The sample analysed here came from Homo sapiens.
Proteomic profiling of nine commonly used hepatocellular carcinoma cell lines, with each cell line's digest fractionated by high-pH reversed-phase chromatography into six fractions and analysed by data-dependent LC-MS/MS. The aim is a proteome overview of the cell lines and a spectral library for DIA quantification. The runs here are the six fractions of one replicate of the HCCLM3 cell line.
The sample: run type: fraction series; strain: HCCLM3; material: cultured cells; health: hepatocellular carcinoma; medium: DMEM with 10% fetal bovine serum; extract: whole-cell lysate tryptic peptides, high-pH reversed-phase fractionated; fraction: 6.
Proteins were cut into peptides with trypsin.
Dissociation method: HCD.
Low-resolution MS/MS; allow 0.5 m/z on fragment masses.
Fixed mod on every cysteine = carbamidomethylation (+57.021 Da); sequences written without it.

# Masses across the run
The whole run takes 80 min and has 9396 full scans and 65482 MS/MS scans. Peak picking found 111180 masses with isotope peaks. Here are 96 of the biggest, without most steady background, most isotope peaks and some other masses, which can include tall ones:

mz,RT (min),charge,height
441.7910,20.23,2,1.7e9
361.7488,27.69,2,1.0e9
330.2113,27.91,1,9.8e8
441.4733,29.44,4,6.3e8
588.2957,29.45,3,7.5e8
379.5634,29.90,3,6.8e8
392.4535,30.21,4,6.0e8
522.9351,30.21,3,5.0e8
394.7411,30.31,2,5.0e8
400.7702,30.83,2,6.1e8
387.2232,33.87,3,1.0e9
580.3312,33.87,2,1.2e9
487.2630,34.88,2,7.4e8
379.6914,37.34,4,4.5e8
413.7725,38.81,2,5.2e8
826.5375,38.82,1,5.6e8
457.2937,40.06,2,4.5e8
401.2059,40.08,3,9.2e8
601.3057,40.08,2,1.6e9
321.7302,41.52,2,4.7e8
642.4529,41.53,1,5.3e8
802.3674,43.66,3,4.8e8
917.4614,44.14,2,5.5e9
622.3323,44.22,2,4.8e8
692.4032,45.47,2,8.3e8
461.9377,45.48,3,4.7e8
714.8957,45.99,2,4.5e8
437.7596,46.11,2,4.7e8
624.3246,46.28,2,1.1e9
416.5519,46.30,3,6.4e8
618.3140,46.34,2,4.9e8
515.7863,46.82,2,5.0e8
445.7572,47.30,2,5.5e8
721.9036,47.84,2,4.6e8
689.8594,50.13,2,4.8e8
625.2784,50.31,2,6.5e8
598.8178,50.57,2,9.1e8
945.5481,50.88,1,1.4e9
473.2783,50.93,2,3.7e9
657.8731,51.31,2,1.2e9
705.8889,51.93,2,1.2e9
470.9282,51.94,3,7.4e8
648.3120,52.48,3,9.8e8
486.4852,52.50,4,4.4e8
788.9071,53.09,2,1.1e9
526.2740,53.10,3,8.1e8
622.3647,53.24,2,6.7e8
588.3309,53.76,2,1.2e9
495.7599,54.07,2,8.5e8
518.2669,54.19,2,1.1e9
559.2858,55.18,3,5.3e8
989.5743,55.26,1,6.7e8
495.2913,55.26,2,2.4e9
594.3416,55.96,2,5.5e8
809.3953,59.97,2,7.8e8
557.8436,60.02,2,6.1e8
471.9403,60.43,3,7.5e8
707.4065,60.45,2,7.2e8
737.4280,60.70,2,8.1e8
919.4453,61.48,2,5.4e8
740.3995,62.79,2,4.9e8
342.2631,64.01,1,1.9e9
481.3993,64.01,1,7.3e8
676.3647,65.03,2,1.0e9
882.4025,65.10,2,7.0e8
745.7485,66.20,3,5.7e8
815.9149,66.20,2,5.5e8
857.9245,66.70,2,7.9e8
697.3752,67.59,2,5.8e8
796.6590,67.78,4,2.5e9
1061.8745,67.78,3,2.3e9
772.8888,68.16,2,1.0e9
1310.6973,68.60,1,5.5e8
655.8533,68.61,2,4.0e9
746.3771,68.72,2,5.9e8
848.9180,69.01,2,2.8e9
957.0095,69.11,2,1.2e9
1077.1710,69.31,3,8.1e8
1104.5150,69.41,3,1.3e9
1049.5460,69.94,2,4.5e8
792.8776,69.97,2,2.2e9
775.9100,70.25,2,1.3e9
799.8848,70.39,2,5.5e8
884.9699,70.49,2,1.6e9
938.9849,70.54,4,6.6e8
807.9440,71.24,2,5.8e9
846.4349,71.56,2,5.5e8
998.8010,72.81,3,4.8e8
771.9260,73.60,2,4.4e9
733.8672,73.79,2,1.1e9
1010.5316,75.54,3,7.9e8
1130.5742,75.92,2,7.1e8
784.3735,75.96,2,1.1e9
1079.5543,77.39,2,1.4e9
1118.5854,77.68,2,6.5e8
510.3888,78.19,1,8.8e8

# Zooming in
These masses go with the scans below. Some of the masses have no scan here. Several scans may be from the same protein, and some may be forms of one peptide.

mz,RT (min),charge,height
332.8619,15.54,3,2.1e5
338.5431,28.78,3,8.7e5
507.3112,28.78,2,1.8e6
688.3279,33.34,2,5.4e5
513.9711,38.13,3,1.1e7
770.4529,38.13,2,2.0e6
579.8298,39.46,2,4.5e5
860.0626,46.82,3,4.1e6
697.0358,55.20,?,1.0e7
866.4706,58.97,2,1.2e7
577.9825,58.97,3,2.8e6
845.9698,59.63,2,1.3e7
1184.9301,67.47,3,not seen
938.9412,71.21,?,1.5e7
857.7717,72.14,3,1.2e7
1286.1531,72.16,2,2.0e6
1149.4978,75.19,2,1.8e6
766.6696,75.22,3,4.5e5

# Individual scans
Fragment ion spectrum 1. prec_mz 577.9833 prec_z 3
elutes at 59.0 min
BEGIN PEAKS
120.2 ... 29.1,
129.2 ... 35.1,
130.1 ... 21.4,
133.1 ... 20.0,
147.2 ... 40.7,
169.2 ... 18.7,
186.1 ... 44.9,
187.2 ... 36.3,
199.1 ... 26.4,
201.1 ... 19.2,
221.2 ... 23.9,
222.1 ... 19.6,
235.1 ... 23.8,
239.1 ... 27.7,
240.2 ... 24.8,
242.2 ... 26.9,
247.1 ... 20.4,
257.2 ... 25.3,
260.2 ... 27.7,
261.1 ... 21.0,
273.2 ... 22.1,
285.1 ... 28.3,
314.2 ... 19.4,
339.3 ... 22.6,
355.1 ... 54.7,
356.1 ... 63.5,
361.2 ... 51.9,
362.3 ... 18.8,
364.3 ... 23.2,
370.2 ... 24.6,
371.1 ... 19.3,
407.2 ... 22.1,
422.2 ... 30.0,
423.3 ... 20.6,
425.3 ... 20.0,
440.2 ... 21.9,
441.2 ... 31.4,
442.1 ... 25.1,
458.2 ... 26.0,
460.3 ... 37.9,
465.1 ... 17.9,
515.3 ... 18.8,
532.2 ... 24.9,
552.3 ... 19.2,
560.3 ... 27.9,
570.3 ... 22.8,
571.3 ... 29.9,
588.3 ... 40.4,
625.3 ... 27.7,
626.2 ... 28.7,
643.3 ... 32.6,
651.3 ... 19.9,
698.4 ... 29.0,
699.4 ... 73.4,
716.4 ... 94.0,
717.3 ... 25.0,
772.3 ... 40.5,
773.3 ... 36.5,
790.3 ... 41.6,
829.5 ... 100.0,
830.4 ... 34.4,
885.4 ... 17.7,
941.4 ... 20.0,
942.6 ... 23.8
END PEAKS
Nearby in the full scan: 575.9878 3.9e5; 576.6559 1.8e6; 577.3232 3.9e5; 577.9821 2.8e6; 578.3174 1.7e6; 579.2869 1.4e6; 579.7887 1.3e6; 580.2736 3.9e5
Interpreted peaks: y7 at 829.5; y6 at 716.4; y6-17 at 699.4; y3 at 361.2; b8 at 790.3; y1 at 147.2; y5 at 588.3; y4 at 460.3; y7 M+1 at 830.4; b7 at 643.3; b5-17 at 441.2; y5-17 at 571.3; imm F at 120.2; y6-18 at 698.4; b7-17 at 626.2; y2 at 260.2; b5 at 458.2; y6 M+1 at 717.3; y8 at 942.6; y5-18 at 570.3; b3 at 273.2; b5-18 at 440.2; b6 at 515.3
Possible sequences:
1) SGQGQGQFLIQQVTLK (high)
From: Mannosyl-oligosaccharide glucosidase (MOGS, Q13724)

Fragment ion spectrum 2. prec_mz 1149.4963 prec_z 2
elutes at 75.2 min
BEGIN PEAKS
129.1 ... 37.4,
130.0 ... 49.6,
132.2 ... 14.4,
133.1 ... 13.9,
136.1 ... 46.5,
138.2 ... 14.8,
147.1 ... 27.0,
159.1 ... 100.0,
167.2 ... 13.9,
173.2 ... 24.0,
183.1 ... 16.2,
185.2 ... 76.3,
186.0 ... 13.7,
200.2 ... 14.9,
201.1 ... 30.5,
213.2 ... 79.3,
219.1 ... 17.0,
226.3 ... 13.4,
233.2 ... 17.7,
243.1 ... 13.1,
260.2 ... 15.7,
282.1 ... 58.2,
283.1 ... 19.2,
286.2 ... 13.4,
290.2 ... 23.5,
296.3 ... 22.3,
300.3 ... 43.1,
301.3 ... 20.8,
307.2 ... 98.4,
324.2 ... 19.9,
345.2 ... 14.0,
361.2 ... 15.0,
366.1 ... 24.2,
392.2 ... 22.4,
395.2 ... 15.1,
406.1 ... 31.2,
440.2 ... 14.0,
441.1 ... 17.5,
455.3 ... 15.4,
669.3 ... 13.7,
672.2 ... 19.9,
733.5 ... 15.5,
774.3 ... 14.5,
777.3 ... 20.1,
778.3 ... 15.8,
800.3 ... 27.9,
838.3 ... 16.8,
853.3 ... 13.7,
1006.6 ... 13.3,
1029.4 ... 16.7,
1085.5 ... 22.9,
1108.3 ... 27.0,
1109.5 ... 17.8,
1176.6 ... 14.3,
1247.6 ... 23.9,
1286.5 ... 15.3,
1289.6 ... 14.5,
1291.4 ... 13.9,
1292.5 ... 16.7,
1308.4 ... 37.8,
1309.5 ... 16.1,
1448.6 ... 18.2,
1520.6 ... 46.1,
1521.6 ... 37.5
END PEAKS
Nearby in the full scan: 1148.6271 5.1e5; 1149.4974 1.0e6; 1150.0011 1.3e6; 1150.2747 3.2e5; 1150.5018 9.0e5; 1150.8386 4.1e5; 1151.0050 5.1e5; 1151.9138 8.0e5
Interpreted peaks: imm W at 159.1; y2 at 307.2; b2 at 213.2; a2 at 185.2; b3-18 at 282.1; y1-17 at 130.0; imm Y at 136.1; b12 at 1520.6; b3 at 300.3; b12 M+1 at 1521.6; y1-18 at 129.1; y3 at 406.1; y1 at 147.1; y2-17 at 290.2; y7 at 1029.4; y9 at 1286.5; b4-18 at 395.2
Possible sequences:
1) VISICYFEQENDWWVCK, carrying a sodium ion in place of a proton (+21.982 Da) at an undetermined site (fairly high)
From: Actin-related protein 2/3 complex subunit 1B (ARPC1B, O15143)

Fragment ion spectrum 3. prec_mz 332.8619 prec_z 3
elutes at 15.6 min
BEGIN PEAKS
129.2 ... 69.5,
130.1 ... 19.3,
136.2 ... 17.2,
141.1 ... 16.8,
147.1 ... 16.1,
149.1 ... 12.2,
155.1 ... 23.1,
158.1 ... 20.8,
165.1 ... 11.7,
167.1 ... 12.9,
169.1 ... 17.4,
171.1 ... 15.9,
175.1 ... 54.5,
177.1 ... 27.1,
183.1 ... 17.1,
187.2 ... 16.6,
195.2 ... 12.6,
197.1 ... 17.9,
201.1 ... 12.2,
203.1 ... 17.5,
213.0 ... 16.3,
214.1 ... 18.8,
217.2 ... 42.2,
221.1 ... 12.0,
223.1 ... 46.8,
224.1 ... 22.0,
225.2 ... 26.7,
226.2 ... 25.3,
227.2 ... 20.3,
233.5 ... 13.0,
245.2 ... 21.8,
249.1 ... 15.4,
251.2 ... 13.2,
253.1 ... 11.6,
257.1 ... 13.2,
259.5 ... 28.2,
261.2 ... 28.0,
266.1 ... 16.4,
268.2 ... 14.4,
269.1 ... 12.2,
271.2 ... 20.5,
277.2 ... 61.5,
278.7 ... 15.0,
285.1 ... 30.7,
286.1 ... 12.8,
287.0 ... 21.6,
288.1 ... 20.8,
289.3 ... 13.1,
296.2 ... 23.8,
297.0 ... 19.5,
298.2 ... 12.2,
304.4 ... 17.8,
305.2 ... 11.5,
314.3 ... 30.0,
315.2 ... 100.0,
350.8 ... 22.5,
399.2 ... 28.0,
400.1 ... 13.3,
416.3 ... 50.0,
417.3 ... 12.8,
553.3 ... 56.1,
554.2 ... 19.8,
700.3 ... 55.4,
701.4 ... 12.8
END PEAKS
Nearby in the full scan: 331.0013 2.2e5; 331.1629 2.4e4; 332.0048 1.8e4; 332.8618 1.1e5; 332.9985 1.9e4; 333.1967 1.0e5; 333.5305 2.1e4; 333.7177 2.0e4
Interpreted peaks: y4^2+ at 277.2; y4 at 553.3; y5 at 700.3; y1 at 175.1; y3 at 416.3; b4^2+ at 223.1; y6^2+ or y3-17 at 399.2; y5^2+ at 350.8; y2 at 288.1; y4 M+1 at 554.2; b2-17 at 183.1; y5 M+1 at 701.4; y3 M+1 at 417.3; b3^2+ at 149.1
Possible sequences:
1) KAPFHQLR (high)
From: SWI/SNF-related matrix-associated actin-dependent regulator of chromatin subfamily A member 5 (SMARCA5, O60264) (or a close relative)

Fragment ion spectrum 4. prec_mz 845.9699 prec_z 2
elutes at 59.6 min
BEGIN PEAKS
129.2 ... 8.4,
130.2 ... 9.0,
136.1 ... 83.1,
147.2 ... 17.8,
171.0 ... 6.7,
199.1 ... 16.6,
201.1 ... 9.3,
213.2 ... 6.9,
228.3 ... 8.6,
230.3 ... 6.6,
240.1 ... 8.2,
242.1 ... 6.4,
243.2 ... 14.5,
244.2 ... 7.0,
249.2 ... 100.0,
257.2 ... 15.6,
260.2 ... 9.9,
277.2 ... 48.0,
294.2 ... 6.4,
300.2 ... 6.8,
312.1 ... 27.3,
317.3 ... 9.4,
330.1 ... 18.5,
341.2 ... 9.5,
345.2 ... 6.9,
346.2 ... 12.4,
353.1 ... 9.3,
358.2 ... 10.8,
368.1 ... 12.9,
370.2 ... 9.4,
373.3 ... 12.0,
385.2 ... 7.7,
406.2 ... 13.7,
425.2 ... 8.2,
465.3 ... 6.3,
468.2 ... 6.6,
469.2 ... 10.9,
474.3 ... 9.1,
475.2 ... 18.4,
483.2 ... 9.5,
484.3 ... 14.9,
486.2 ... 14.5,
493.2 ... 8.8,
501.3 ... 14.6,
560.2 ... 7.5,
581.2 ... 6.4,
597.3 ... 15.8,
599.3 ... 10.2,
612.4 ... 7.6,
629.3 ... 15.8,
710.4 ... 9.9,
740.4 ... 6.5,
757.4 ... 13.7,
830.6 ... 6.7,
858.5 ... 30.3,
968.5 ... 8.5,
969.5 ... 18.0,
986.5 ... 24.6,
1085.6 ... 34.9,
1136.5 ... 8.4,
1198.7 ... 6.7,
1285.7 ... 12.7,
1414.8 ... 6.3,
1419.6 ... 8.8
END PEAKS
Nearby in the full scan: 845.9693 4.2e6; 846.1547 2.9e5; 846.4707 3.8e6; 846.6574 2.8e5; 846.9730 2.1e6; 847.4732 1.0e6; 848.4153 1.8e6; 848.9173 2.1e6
Interpreted peaks: a2 at 249.2; b2 at 277.2; y9 at 1085.6; y7 at 858.5; y8 at 986.5; b4-18 at 475.2; y8-17 at 969.5; y1 at 147.2; y5 at 629.3; y4-17 at 484.3; y4 at 501.3; y2-17 at 243.2; y6 at 757.4; b3 at 406.2; y11 at 1285.7; y3 at 373.3; y2 at 260.2; y4-18 at 483.2; b4 at 493.2; y8-18 at 968.5; y5-17 at 612.4; y10 at 1198.7; y6-17 at 740.4; y2-18 at 242.1; y12 at 1414.8; a4 at 465.3
Possible sequences:
1) YLESLVQTQQQLIK (high)
From: Sorting nexin-2 (SNX2, O60749)

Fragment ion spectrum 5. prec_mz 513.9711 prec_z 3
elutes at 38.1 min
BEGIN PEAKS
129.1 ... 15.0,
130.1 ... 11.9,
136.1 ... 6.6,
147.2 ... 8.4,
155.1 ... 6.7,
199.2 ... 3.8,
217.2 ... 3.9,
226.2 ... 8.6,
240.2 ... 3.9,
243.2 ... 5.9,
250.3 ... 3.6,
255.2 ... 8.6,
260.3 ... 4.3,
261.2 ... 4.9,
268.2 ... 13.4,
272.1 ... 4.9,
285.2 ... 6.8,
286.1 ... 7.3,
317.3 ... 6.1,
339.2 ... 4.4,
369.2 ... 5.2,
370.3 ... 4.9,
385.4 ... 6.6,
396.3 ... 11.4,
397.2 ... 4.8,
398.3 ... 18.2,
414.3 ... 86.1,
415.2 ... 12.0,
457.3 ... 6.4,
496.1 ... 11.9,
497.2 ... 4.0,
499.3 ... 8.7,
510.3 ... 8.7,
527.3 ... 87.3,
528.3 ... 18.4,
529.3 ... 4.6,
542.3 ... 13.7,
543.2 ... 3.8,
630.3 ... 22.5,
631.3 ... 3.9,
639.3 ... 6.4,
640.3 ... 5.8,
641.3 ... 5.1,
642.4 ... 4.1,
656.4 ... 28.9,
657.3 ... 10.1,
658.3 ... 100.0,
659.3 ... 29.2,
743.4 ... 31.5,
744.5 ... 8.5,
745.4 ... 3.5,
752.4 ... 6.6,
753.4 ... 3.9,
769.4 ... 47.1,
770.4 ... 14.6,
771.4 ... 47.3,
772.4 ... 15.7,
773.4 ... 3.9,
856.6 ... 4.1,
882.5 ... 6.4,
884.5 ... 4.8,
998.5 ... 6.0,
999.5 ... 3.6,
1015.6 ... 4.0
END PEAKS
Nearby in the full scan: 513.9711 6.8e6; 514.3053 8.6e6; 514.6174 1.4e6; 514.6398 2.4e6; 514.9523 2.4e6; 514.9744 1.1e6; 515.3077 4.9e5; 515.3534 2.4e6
Interpreted peaks: b5 at 658.3; b4 at 527.3; y4 at 414.3; b6 at 771.4; y7 at 769.4; b5 M+1 at 659.3; y6 at 656.4; a5 at 630.3; b4 M+1 at 528.3; b3 at 398.3; b6 M+1 at 772.4; a1 or y1-18 at 129.1; y7 M+1 at 770.4; y5 at 542.3; y4 M+1 at 415.2; y4-18 at 396.3; y6 M+1 at 657.3; a4 at 499.3; b4-17 at 510.3; y1 at 147.2; b2 at 285.2; y7^2+ at 385.4; y7-17 at 752.4; y6-17 at 639.3; y8 at 882.5; y3 at 317.3; b8 at 998.5; y2-17 at 243.2; b7 at 884.5; y2 at 260.3; y5 M+1 at 543.2; b8 M+1 at 999.5
Possible sequences:
1) RQLEMILNKPGLK (high)
From: Aldo-keto reductase family 1 member C1 (AKR1C1, Q04828) (or a close relative)

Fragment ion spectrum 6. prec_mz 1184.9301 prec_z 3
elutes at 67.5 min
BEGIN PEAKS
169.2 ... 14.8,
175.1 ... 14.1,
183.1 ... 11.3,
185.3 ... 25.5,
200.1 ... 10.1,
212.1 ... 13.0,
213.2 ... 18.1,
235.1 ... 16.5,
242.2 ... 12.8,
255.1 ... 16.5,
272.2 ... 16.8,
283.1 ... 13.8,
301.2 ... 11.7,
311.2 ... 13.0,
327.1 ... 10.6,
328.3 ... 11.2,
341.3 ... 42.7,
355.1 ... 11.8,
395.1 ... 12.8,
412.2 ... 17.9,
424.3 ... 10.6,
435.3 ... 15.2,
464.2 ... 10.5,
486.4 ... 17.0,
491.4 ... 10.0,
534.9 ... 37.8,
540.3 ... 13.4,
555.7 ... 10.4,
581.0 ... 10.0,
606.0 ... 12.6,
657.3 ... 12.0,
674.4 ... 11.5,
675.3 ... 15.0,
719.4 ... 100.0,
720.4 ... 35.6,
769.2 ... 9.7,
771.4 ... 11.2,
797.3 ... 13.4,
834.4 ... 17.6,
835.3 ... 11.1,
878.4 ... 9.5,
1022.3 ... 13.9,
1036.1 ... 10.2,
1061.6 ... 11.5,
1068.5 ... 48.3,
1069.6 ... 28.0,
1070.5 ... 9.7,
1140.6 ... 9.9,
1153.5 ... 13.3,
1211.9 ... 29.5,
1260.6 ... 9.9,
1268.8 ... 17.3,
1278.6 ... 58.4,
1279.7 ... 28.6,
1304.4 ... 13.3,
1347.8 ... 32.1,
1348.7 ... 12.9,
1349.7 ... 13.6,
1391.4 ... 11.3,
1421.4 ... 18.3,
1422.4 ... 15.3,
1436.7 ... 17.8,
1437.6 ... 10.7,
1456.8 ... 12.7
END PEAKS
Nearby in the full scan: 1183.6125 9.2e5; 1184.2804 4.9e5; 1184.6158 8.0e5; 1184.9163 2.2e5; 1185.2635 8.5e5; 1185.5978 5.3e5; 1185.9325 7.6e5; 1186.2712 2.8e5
Interpreted peaks: y6 at 719.4; y11 at 1278.6; y9 at 1068.5; b3 at 341.3; y9^2+ at 534.9; y6 M+1 at 720.4; y26^2+ at 1347.8; y23^2+ at 1211.9; y11 M+1 at 1279.7; y9 M+1 at 1069.6; y27^2+ at 1421.4; b2 at 213.2; b4 at 412.2; y13 at 1436.7; y7 at 834.4; y24^2+ at 1268.8; y8^2+ at 486.4; y2 at 272.2; y2-17 at 255.1; y3 at 435.3; y1 at 175.1; y19^2+ at 1022.3; y12 at 1349.7; b5 at 540.3; y25^2+ at 1304.4; y28^2+ at 1456.8; y20-18^2+ at 1061.6; y7 M+1 at 835.3; y13 M+1 at 1437.6; y11-18 at 1260.6
Possible sequences:
1) VIQAQTAFSANPANPAILSEASAPIPHDGNLYPR, carrying a sodium ion in place of a proton (+21.982 Da) at an undetermined site (fairly high)
From: Syntenin-1 (SDCBP, O00560)

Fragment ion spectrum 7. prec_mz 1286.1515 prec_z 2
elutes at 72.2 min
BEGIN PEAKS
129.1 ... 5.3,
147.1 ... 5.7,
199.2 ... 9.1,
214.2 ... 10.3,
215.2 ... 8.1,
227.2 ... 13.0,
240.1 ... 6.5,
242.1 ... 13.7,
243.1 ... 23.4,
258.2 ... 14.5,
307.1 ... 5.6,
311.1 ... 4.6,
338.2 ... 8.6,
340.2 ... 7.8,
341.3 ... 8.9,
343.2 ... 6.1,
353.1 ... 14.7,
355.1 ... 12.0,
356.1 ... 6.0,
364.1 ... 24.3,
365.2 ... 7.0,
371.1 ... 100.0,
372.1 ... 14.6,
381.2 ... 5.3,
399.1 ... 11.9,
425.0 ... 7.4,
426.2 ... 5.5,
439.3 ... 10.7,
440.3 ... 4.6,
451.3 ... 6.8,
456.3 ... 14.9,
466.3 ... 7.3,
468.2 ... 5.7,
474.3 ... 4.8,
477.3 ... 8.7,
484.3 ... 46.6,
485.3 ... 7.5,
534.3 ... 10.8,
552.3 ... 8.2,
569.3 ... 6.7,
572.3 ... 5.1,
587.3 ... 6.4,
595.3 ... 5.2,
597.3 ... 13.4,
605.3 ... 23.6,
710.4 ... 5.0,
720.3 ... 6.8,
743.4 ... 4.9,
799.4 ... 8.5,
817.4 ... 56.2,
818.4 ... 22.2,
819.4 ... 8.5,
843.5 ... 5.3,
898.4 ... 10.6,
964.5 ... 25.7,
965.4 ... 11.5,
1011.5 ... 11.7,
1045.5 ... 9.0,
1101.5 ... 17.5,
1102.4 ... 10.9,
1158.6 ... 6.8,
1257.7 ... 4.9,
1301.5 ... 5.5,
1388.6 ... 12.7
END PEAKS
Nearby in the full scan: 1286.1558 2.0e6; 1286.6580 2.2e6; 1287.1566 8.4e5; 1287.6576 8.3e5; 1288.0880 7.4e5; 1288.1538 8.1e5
Interpreted peaks: b3 at 371.1; y8 at 817.4; b4 at 484.3; y9 at 964.5; y3 at 364.1; y6 at 605.3; b2 at 243.1; y8 M+1 at 818.4; y10 at 1101.5; a4 at 456.3; b3-18 at 353.1; b3 M+1 at 372.1; b5 at 597.3; y13 at 1388.6; y9 M+1 at 965.4; y10 M+1 at 1102.4; y5 at 534.3; y4 at 477.3; y8-18 at 799.4; b4 M+1 at 485.3; b4-18 at 466.3; y3 M+1 at 365.2; y7 at 720.3; a5 at 569.3; y6-18 at 587.3; a3 at 343.2; y1 at 147.1; y2 at 307.1; y12 at 1301.5; y1-18 at 129.1; b6 at 710.4
Possible sequences:
1) LEQLILSDTGISSLHFPDAGIGCK (high)
From: Tubulin-specific chaperone E (TBCE, Q15813)

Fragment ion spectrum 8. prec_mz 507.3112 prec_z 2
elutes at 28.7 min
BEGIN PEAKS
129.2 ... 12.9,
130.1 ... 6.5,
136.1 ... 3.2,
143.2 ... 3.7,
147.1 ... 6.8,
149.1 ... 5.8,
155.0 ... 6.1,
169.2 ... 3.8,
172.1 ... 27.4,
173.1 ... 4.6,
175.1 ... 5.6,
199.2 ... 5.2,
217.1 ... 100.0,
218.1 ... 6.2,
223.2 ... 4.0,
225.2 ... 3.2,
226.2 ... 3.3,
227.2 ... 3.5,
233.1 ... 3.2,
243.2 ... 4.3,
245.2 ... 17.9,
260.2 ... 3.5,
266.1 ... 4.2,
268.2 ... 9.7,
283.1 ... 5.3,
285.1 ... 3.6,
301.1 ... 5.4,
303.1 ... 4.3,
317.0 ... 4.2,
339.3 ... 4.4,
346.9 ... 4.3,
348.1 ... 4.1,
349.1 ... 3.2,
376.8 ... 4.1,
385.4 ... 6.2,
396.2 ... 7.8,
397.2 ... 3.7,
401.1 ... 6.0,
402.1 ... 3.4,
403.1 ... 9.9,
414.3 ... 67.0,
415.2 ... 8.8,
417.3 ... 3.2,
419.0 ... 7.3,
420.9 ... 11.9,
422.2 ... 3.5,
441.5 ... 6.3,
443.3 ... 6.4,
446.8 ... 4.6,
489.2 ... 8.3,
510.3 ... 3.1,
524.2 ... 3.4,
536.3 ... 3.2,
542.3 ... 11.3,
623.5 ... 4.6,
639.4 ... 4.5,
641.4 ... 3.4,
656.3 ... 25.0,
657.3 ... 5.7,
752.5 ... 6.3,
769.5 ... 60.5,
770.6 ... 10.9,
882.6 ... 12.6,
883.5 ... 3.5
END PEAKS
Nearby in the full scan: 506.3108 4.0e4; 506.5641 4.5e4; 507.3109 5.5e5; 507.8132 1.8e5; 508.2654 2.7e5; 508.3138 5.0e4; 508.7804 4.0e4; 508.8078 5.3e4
Compared with scan 5, this peptide measures about 526.28 Da lighter. The peaks in common include scan 5's y1, y2, y4, y5, y6, y7 and y8. Moved by the same mass: that scan's b6 to 245.2 (b2 here).
Interpreted peaks: a2 at 217.1; y4 at 414.3; y7 at 769.5; y6 at 656.3; b2 at 245.2; y1-18 at 129.2; y8 at 882.6; y5 at 542.3; y7 M+1 at 770.6; y4 M+1 at 415.2; y1 at 147.1; y7-17 at 752.5; y6 M+1 at 657.3; y6-17 at 639.4; y2-17 at 243.2; y8 M+1 at 883.5; y2 at 260.2
Possible sequences:
1) MILNKPGLK (high)
From: Aldo-keto reductase family 1 member C1 (AKR1C1, Q04828) (or a close relative)

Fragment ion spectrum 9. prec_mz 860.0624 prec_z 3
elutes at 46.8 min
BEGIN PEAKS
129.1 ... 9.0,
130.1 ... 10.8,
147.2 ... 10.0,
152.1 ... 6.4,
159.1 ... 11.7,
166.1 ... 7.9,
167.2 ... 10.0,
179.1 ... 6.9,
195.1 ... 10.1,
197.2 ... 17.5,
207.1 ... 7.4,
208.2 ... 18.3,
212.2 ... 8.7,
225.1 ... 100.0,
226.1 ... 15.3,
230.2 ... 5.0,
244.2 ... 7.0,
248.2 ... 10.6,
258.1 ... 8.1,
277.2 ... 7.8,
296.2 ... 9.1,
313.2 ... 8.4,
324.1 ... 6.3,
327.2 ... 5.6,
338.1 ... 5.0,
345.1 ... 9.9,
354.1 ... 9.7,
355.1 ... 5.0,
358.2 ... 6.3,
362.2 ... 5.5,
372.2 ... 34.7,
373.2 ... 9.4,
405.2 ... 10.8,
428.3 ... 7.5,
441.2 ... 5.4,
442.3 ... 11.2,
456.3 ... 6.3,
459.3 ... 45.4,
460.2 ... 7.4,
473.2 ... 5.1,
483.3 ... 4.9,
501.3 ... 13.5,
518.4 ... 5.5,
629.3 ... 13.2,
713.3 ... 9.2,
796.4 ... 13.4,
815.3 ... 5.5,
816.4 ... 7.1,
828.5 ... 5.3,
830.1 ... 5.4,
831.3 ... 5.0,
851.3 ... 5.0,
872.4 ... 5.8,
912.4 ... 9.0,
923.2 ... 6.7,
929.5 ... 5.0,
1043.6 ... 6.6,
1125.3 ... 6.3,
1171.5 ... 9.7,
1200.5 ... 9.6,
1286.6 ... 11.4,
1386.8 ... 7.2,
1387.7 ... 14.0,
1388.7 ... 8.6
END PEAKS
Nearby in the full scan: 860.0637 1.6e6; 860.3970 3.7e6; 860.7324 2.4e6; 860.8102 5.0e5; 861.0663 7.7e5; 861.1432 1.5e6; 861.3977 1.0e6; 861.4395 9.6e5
Interpreted peaks: b3 at 372.2; b4 at 501.3; y1-17 or b2^2+ at 130.1; y1 at 147.2; b3-18 at 354.1; y7-18 at 713.3; y1-18 at 129.1; y2-18 at 258.1; b4-18 at 483.3
Possible sequences:
1) EEIEEEANGDIFDIEIGVSDPEK selected as M+1 (medium)
From: Sorting nexin-2 (SNX2, O60749), if the peptide is right

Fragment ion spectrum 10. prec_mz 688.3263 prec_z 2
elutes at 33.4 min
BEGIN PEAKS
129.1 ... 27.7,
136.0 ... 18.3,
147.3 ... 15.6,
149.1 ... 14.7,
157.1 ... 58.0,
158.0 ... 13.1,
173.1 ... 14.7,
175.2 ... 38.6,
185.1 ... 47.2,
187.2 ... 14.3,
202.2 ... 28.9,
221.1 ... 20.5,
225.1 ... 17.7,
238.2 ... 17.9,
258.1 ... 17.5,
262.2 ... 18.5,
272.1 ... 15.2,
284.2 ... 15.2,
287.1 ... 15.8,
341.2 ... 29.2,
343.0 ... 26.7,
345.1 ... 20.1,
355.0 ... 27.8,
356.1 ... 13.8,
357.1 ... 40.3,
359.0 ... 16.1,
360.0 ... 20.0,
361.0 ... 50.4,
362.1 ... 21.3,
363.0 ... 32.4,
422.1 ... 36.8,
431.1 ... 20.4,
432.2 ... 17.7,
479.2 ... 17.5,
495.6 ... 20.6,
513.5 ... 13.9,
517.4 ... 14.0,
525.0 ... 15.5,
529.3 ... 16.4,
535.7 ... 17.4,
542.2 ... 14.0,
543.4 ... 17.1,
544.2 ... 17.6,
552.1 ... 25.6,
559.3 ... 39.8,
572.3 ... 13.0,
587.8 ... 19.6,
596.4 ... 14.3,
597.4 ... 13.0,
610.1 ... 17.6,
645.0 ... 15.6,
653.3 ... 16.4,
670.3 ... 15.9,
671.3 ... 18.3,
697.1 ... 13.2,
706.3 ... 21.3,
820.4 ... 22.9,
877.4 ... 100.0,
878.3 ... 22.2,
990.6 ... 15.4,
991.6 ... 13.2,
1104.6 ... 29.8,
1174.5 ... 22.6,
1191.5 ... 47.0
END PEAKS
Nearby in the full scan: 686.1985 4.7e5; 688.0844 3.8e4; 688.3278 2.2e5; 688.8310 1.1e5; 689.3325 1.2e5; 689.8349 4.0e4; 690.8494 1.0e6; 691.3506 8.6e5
Interpreted peaks: y7 at 877.4; a2 or y1-18 at 157.1; b2 at 185.1; y10 at 1191.5; y4 at 559.3; y1 at 175.2; y3 at 422.1; y9 at 1104.6; y6 at 820.4; y10-17 at 1174.5; y7 M+1 at 878.3; y5 at 706.3; y2 at 262.2; b7-17 or y11^2+ at 653.3; b7 at 670.3; y8 at 990.6; b3 at 272.1; y10^2+ at 596.4; y4-17 at 542.2
Possible sequences:
1) ALSNLGNFHCSR (high)
From: Tetratricopeptide repeat protein 28 (TTC28, Q96AY4)

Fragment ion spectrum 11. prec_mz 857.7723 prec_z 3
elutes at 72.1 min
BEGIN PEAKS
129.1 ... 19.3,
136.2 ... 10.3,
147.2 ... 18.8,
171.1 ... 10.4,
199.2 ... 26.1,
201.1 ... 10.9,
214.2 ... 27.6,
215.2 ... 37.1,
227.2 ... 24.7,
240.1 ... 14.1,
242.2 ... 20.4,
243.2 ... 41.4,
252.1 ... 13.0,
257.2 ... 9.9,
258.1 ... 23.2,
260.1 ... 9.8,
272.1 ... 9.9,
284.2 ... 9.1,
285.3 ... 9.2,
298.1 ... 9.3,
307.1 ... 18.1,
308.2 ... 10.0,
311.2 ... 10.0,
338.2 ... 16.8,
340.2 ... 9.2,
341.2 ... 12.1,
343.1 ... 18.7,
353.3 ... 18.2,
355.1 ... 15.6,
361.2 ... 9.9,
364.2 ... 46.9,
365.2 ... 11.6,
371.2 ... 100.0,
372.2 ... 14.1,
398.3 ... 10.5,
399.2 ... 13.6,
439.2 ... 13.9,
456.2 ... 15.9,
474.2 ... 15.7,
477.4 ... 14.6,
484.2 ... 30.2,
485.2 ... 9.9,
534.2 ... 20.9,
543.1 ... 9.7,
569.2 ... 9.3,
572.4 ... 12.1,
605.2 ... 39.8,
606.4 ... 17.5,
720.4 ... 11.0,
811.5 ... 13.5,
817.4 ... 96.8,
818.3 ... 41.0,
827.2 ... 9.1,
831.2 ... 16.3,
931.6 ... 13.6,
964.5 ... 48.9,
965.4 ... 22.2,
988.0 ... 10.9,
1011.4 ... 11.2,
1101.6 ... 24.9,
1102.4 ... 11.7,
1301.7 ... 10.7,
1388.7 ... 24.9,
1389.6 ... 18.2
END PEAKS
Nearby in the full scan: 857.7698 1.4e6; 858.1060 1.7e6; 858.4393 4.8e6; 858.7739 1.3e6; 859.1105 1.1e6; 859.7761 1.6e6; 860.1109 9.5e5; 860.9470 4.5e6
Same neutral mass as scan 7, in a different charge state and at about the same time. Recurring here: that scan's y5, y6, y7, y8, y9, y10, y12 and y13.
Interpreted peaks: b3 at 371.2; y8 at 817.4; y9 at 964.5; y3 at 364.2; b2 at 243.2; y8 M+1 at 818.3; y6 at 605.2; a2 at 215.2; b4 at 484.2; y13 at 1388.7; y10 at 1101.6; y9 M+1 at 965.4; y5 at 534.2; y1-18 at 129.1; y1 at 147.2; a3 at 343.1; y13 M+1 at 1389.6; b3-18 at 353.3; y2 at 307.1; y6 M+1 at 606.4; b3 M+1 at 372.2; y18^2+ at 931.6; y10 M+1 at 1102.4; y3 M+1 at 365.2; y7 at 720.4; y19^2+ at 988.0; y12 at 1301.7; b4 M+1 at 485.2
Possible sequences:
1) LEQLILSDTGISSLHFPDAGIGCK (high)
From: Tubulin-specific chaperone E (TBCE, Q15813)

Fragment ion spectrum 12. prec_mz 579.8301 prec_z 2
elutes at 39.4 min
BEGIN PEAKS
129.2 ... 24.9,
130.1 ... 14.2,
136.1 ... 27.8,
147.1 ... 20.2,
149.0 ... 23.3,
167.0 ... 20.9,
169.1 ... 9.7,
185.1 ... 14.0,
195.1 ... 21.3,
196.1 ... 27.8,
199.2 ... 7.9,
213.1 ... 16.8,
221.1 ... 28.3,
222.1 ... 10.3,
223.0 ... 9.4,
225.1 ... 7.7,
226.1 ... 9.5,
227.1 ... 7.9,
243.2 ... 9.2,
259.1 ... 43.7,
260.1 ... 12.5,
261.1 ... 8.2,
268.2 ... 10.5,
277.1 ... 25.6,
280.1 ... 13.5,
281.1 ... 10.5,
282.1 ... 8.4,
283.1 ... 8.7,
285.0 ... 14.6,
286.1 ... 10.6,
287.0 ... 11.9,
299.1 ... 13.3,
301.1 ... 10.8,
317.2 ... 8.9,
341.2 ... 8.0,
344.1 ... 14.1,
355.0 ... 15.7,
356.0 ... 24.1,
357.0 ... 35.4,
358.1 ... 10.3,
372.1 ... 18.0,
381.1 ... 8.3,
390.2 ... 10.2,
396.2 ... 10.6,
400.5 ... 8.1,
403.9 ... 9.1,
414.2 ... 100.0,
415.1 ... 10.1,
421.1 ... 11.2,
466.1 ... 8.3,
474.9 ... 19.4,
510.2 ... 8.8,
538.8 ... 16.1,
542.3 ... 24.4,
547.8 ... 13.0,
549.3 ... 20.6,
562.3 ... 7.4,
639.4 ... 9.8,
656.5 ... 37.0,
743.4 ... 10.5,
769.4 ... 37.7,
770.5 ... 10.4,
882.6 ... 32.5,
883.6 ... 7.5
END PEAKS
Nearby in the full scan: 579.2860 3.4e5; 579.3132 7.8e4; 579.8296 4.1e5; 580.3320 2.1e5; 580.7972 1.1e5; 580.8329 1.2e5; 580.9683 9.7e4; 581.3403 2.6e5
Against scan 8, the neutral mass is about 145.04 Da heavier. The peaks in common include that scan's y1, y4, y5, y6, y7 and y8. Shifted by that mass: that scan's b2 to 390.2 (b3 here).
Interpreted peaks: y4 at 414.2; b2-18 at 259.1; y7 at 769.4; y6 at 656.5; y8 at 882.6; b2 at 277.1; y5 at 542.3; y1 at 147.1; b3-18 at 372.1; y4-18 at 396.2; y7 M+1 at 770.5; b3 at 390.2; y4 M+1 at 415.1; y6-17 at 639.4; y2-17 at 243.2; y3 at 317.2; y8 M+1 at 883.6
Possible sequences:
1) EM(ox)ILNKPGLK (high)
From: Aldo-keto reductase family 1 member C1 (AKR1C1, Q04828) (or a close relative)

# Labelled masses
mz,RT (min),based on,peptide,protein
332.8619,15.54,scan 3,KAPFHQLR,SMARCA5 (or a close relative)
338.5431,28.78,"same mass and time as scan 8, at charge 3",MILNKPGLK,AKR1C1 (or a close relative)
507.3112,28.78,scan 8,MILNKPGLK,AKR1C1 (or a close relative)
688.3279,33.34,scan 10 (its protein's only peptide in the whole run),ALSNLGNFHCSR,TTC28 (rests on one peptide)
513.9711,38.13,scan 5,RQLEMILNKPGLK,AKR1C1 (or a close relative)
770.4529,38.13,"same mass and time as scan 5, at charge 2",RQLEMILNKPGLK,AKR1C1 (or a close relative)
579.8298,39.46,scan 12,EM(ox)ILNKPGLK,AKR1C1 (or a close relative)
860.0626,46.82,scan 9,EEIEEEANGDIFDIEIGVSDPEK selected as M+1 (uncertain),"SNX2, if the peptide is right"
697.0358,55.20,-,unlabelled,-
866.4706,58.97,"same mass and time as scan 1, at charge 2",SGQGQGQFLIQQVTLK,MOGS
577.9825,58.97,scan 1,SGQGQGQFLIQQVTLK,MOGS
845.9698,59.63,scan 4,YLESLVQTQQQLIK,SNX2
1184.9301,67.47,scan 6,VIQAQTAFSANPANPAILSEASAPIPHDGNLYPR with a sodium ion in place of a proton (+21.982 Da) (unlocalised),SDCBP
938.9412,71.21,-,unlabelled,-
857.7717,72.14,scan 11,LEQLILSDTGISSLHFPDAGIGCK,TBCE
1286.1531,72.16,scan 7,LEQLILSDTGISSLHFPDAGIGCK,TBCE
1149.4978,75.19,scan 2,"VISICYFEQENDWWVCK and a sodium ion in place of a proton (+21.982 Da), position not fixed by the fragments",ARPC1B
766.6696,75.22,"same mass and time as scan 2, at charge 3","VISICYFEQENDWWVCK and a sodium ion in place of a proton (+21.982 Da), position not fixed by the fragments",ARPC1B

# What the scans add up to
- Scans 5, 8 and 12: 3 peptides of Aldo-keto reductase family 1 member C1 (AKR1C1, Q04828). These scans cover residues 171-183 of its 323 residues. Each could also come from a close relative.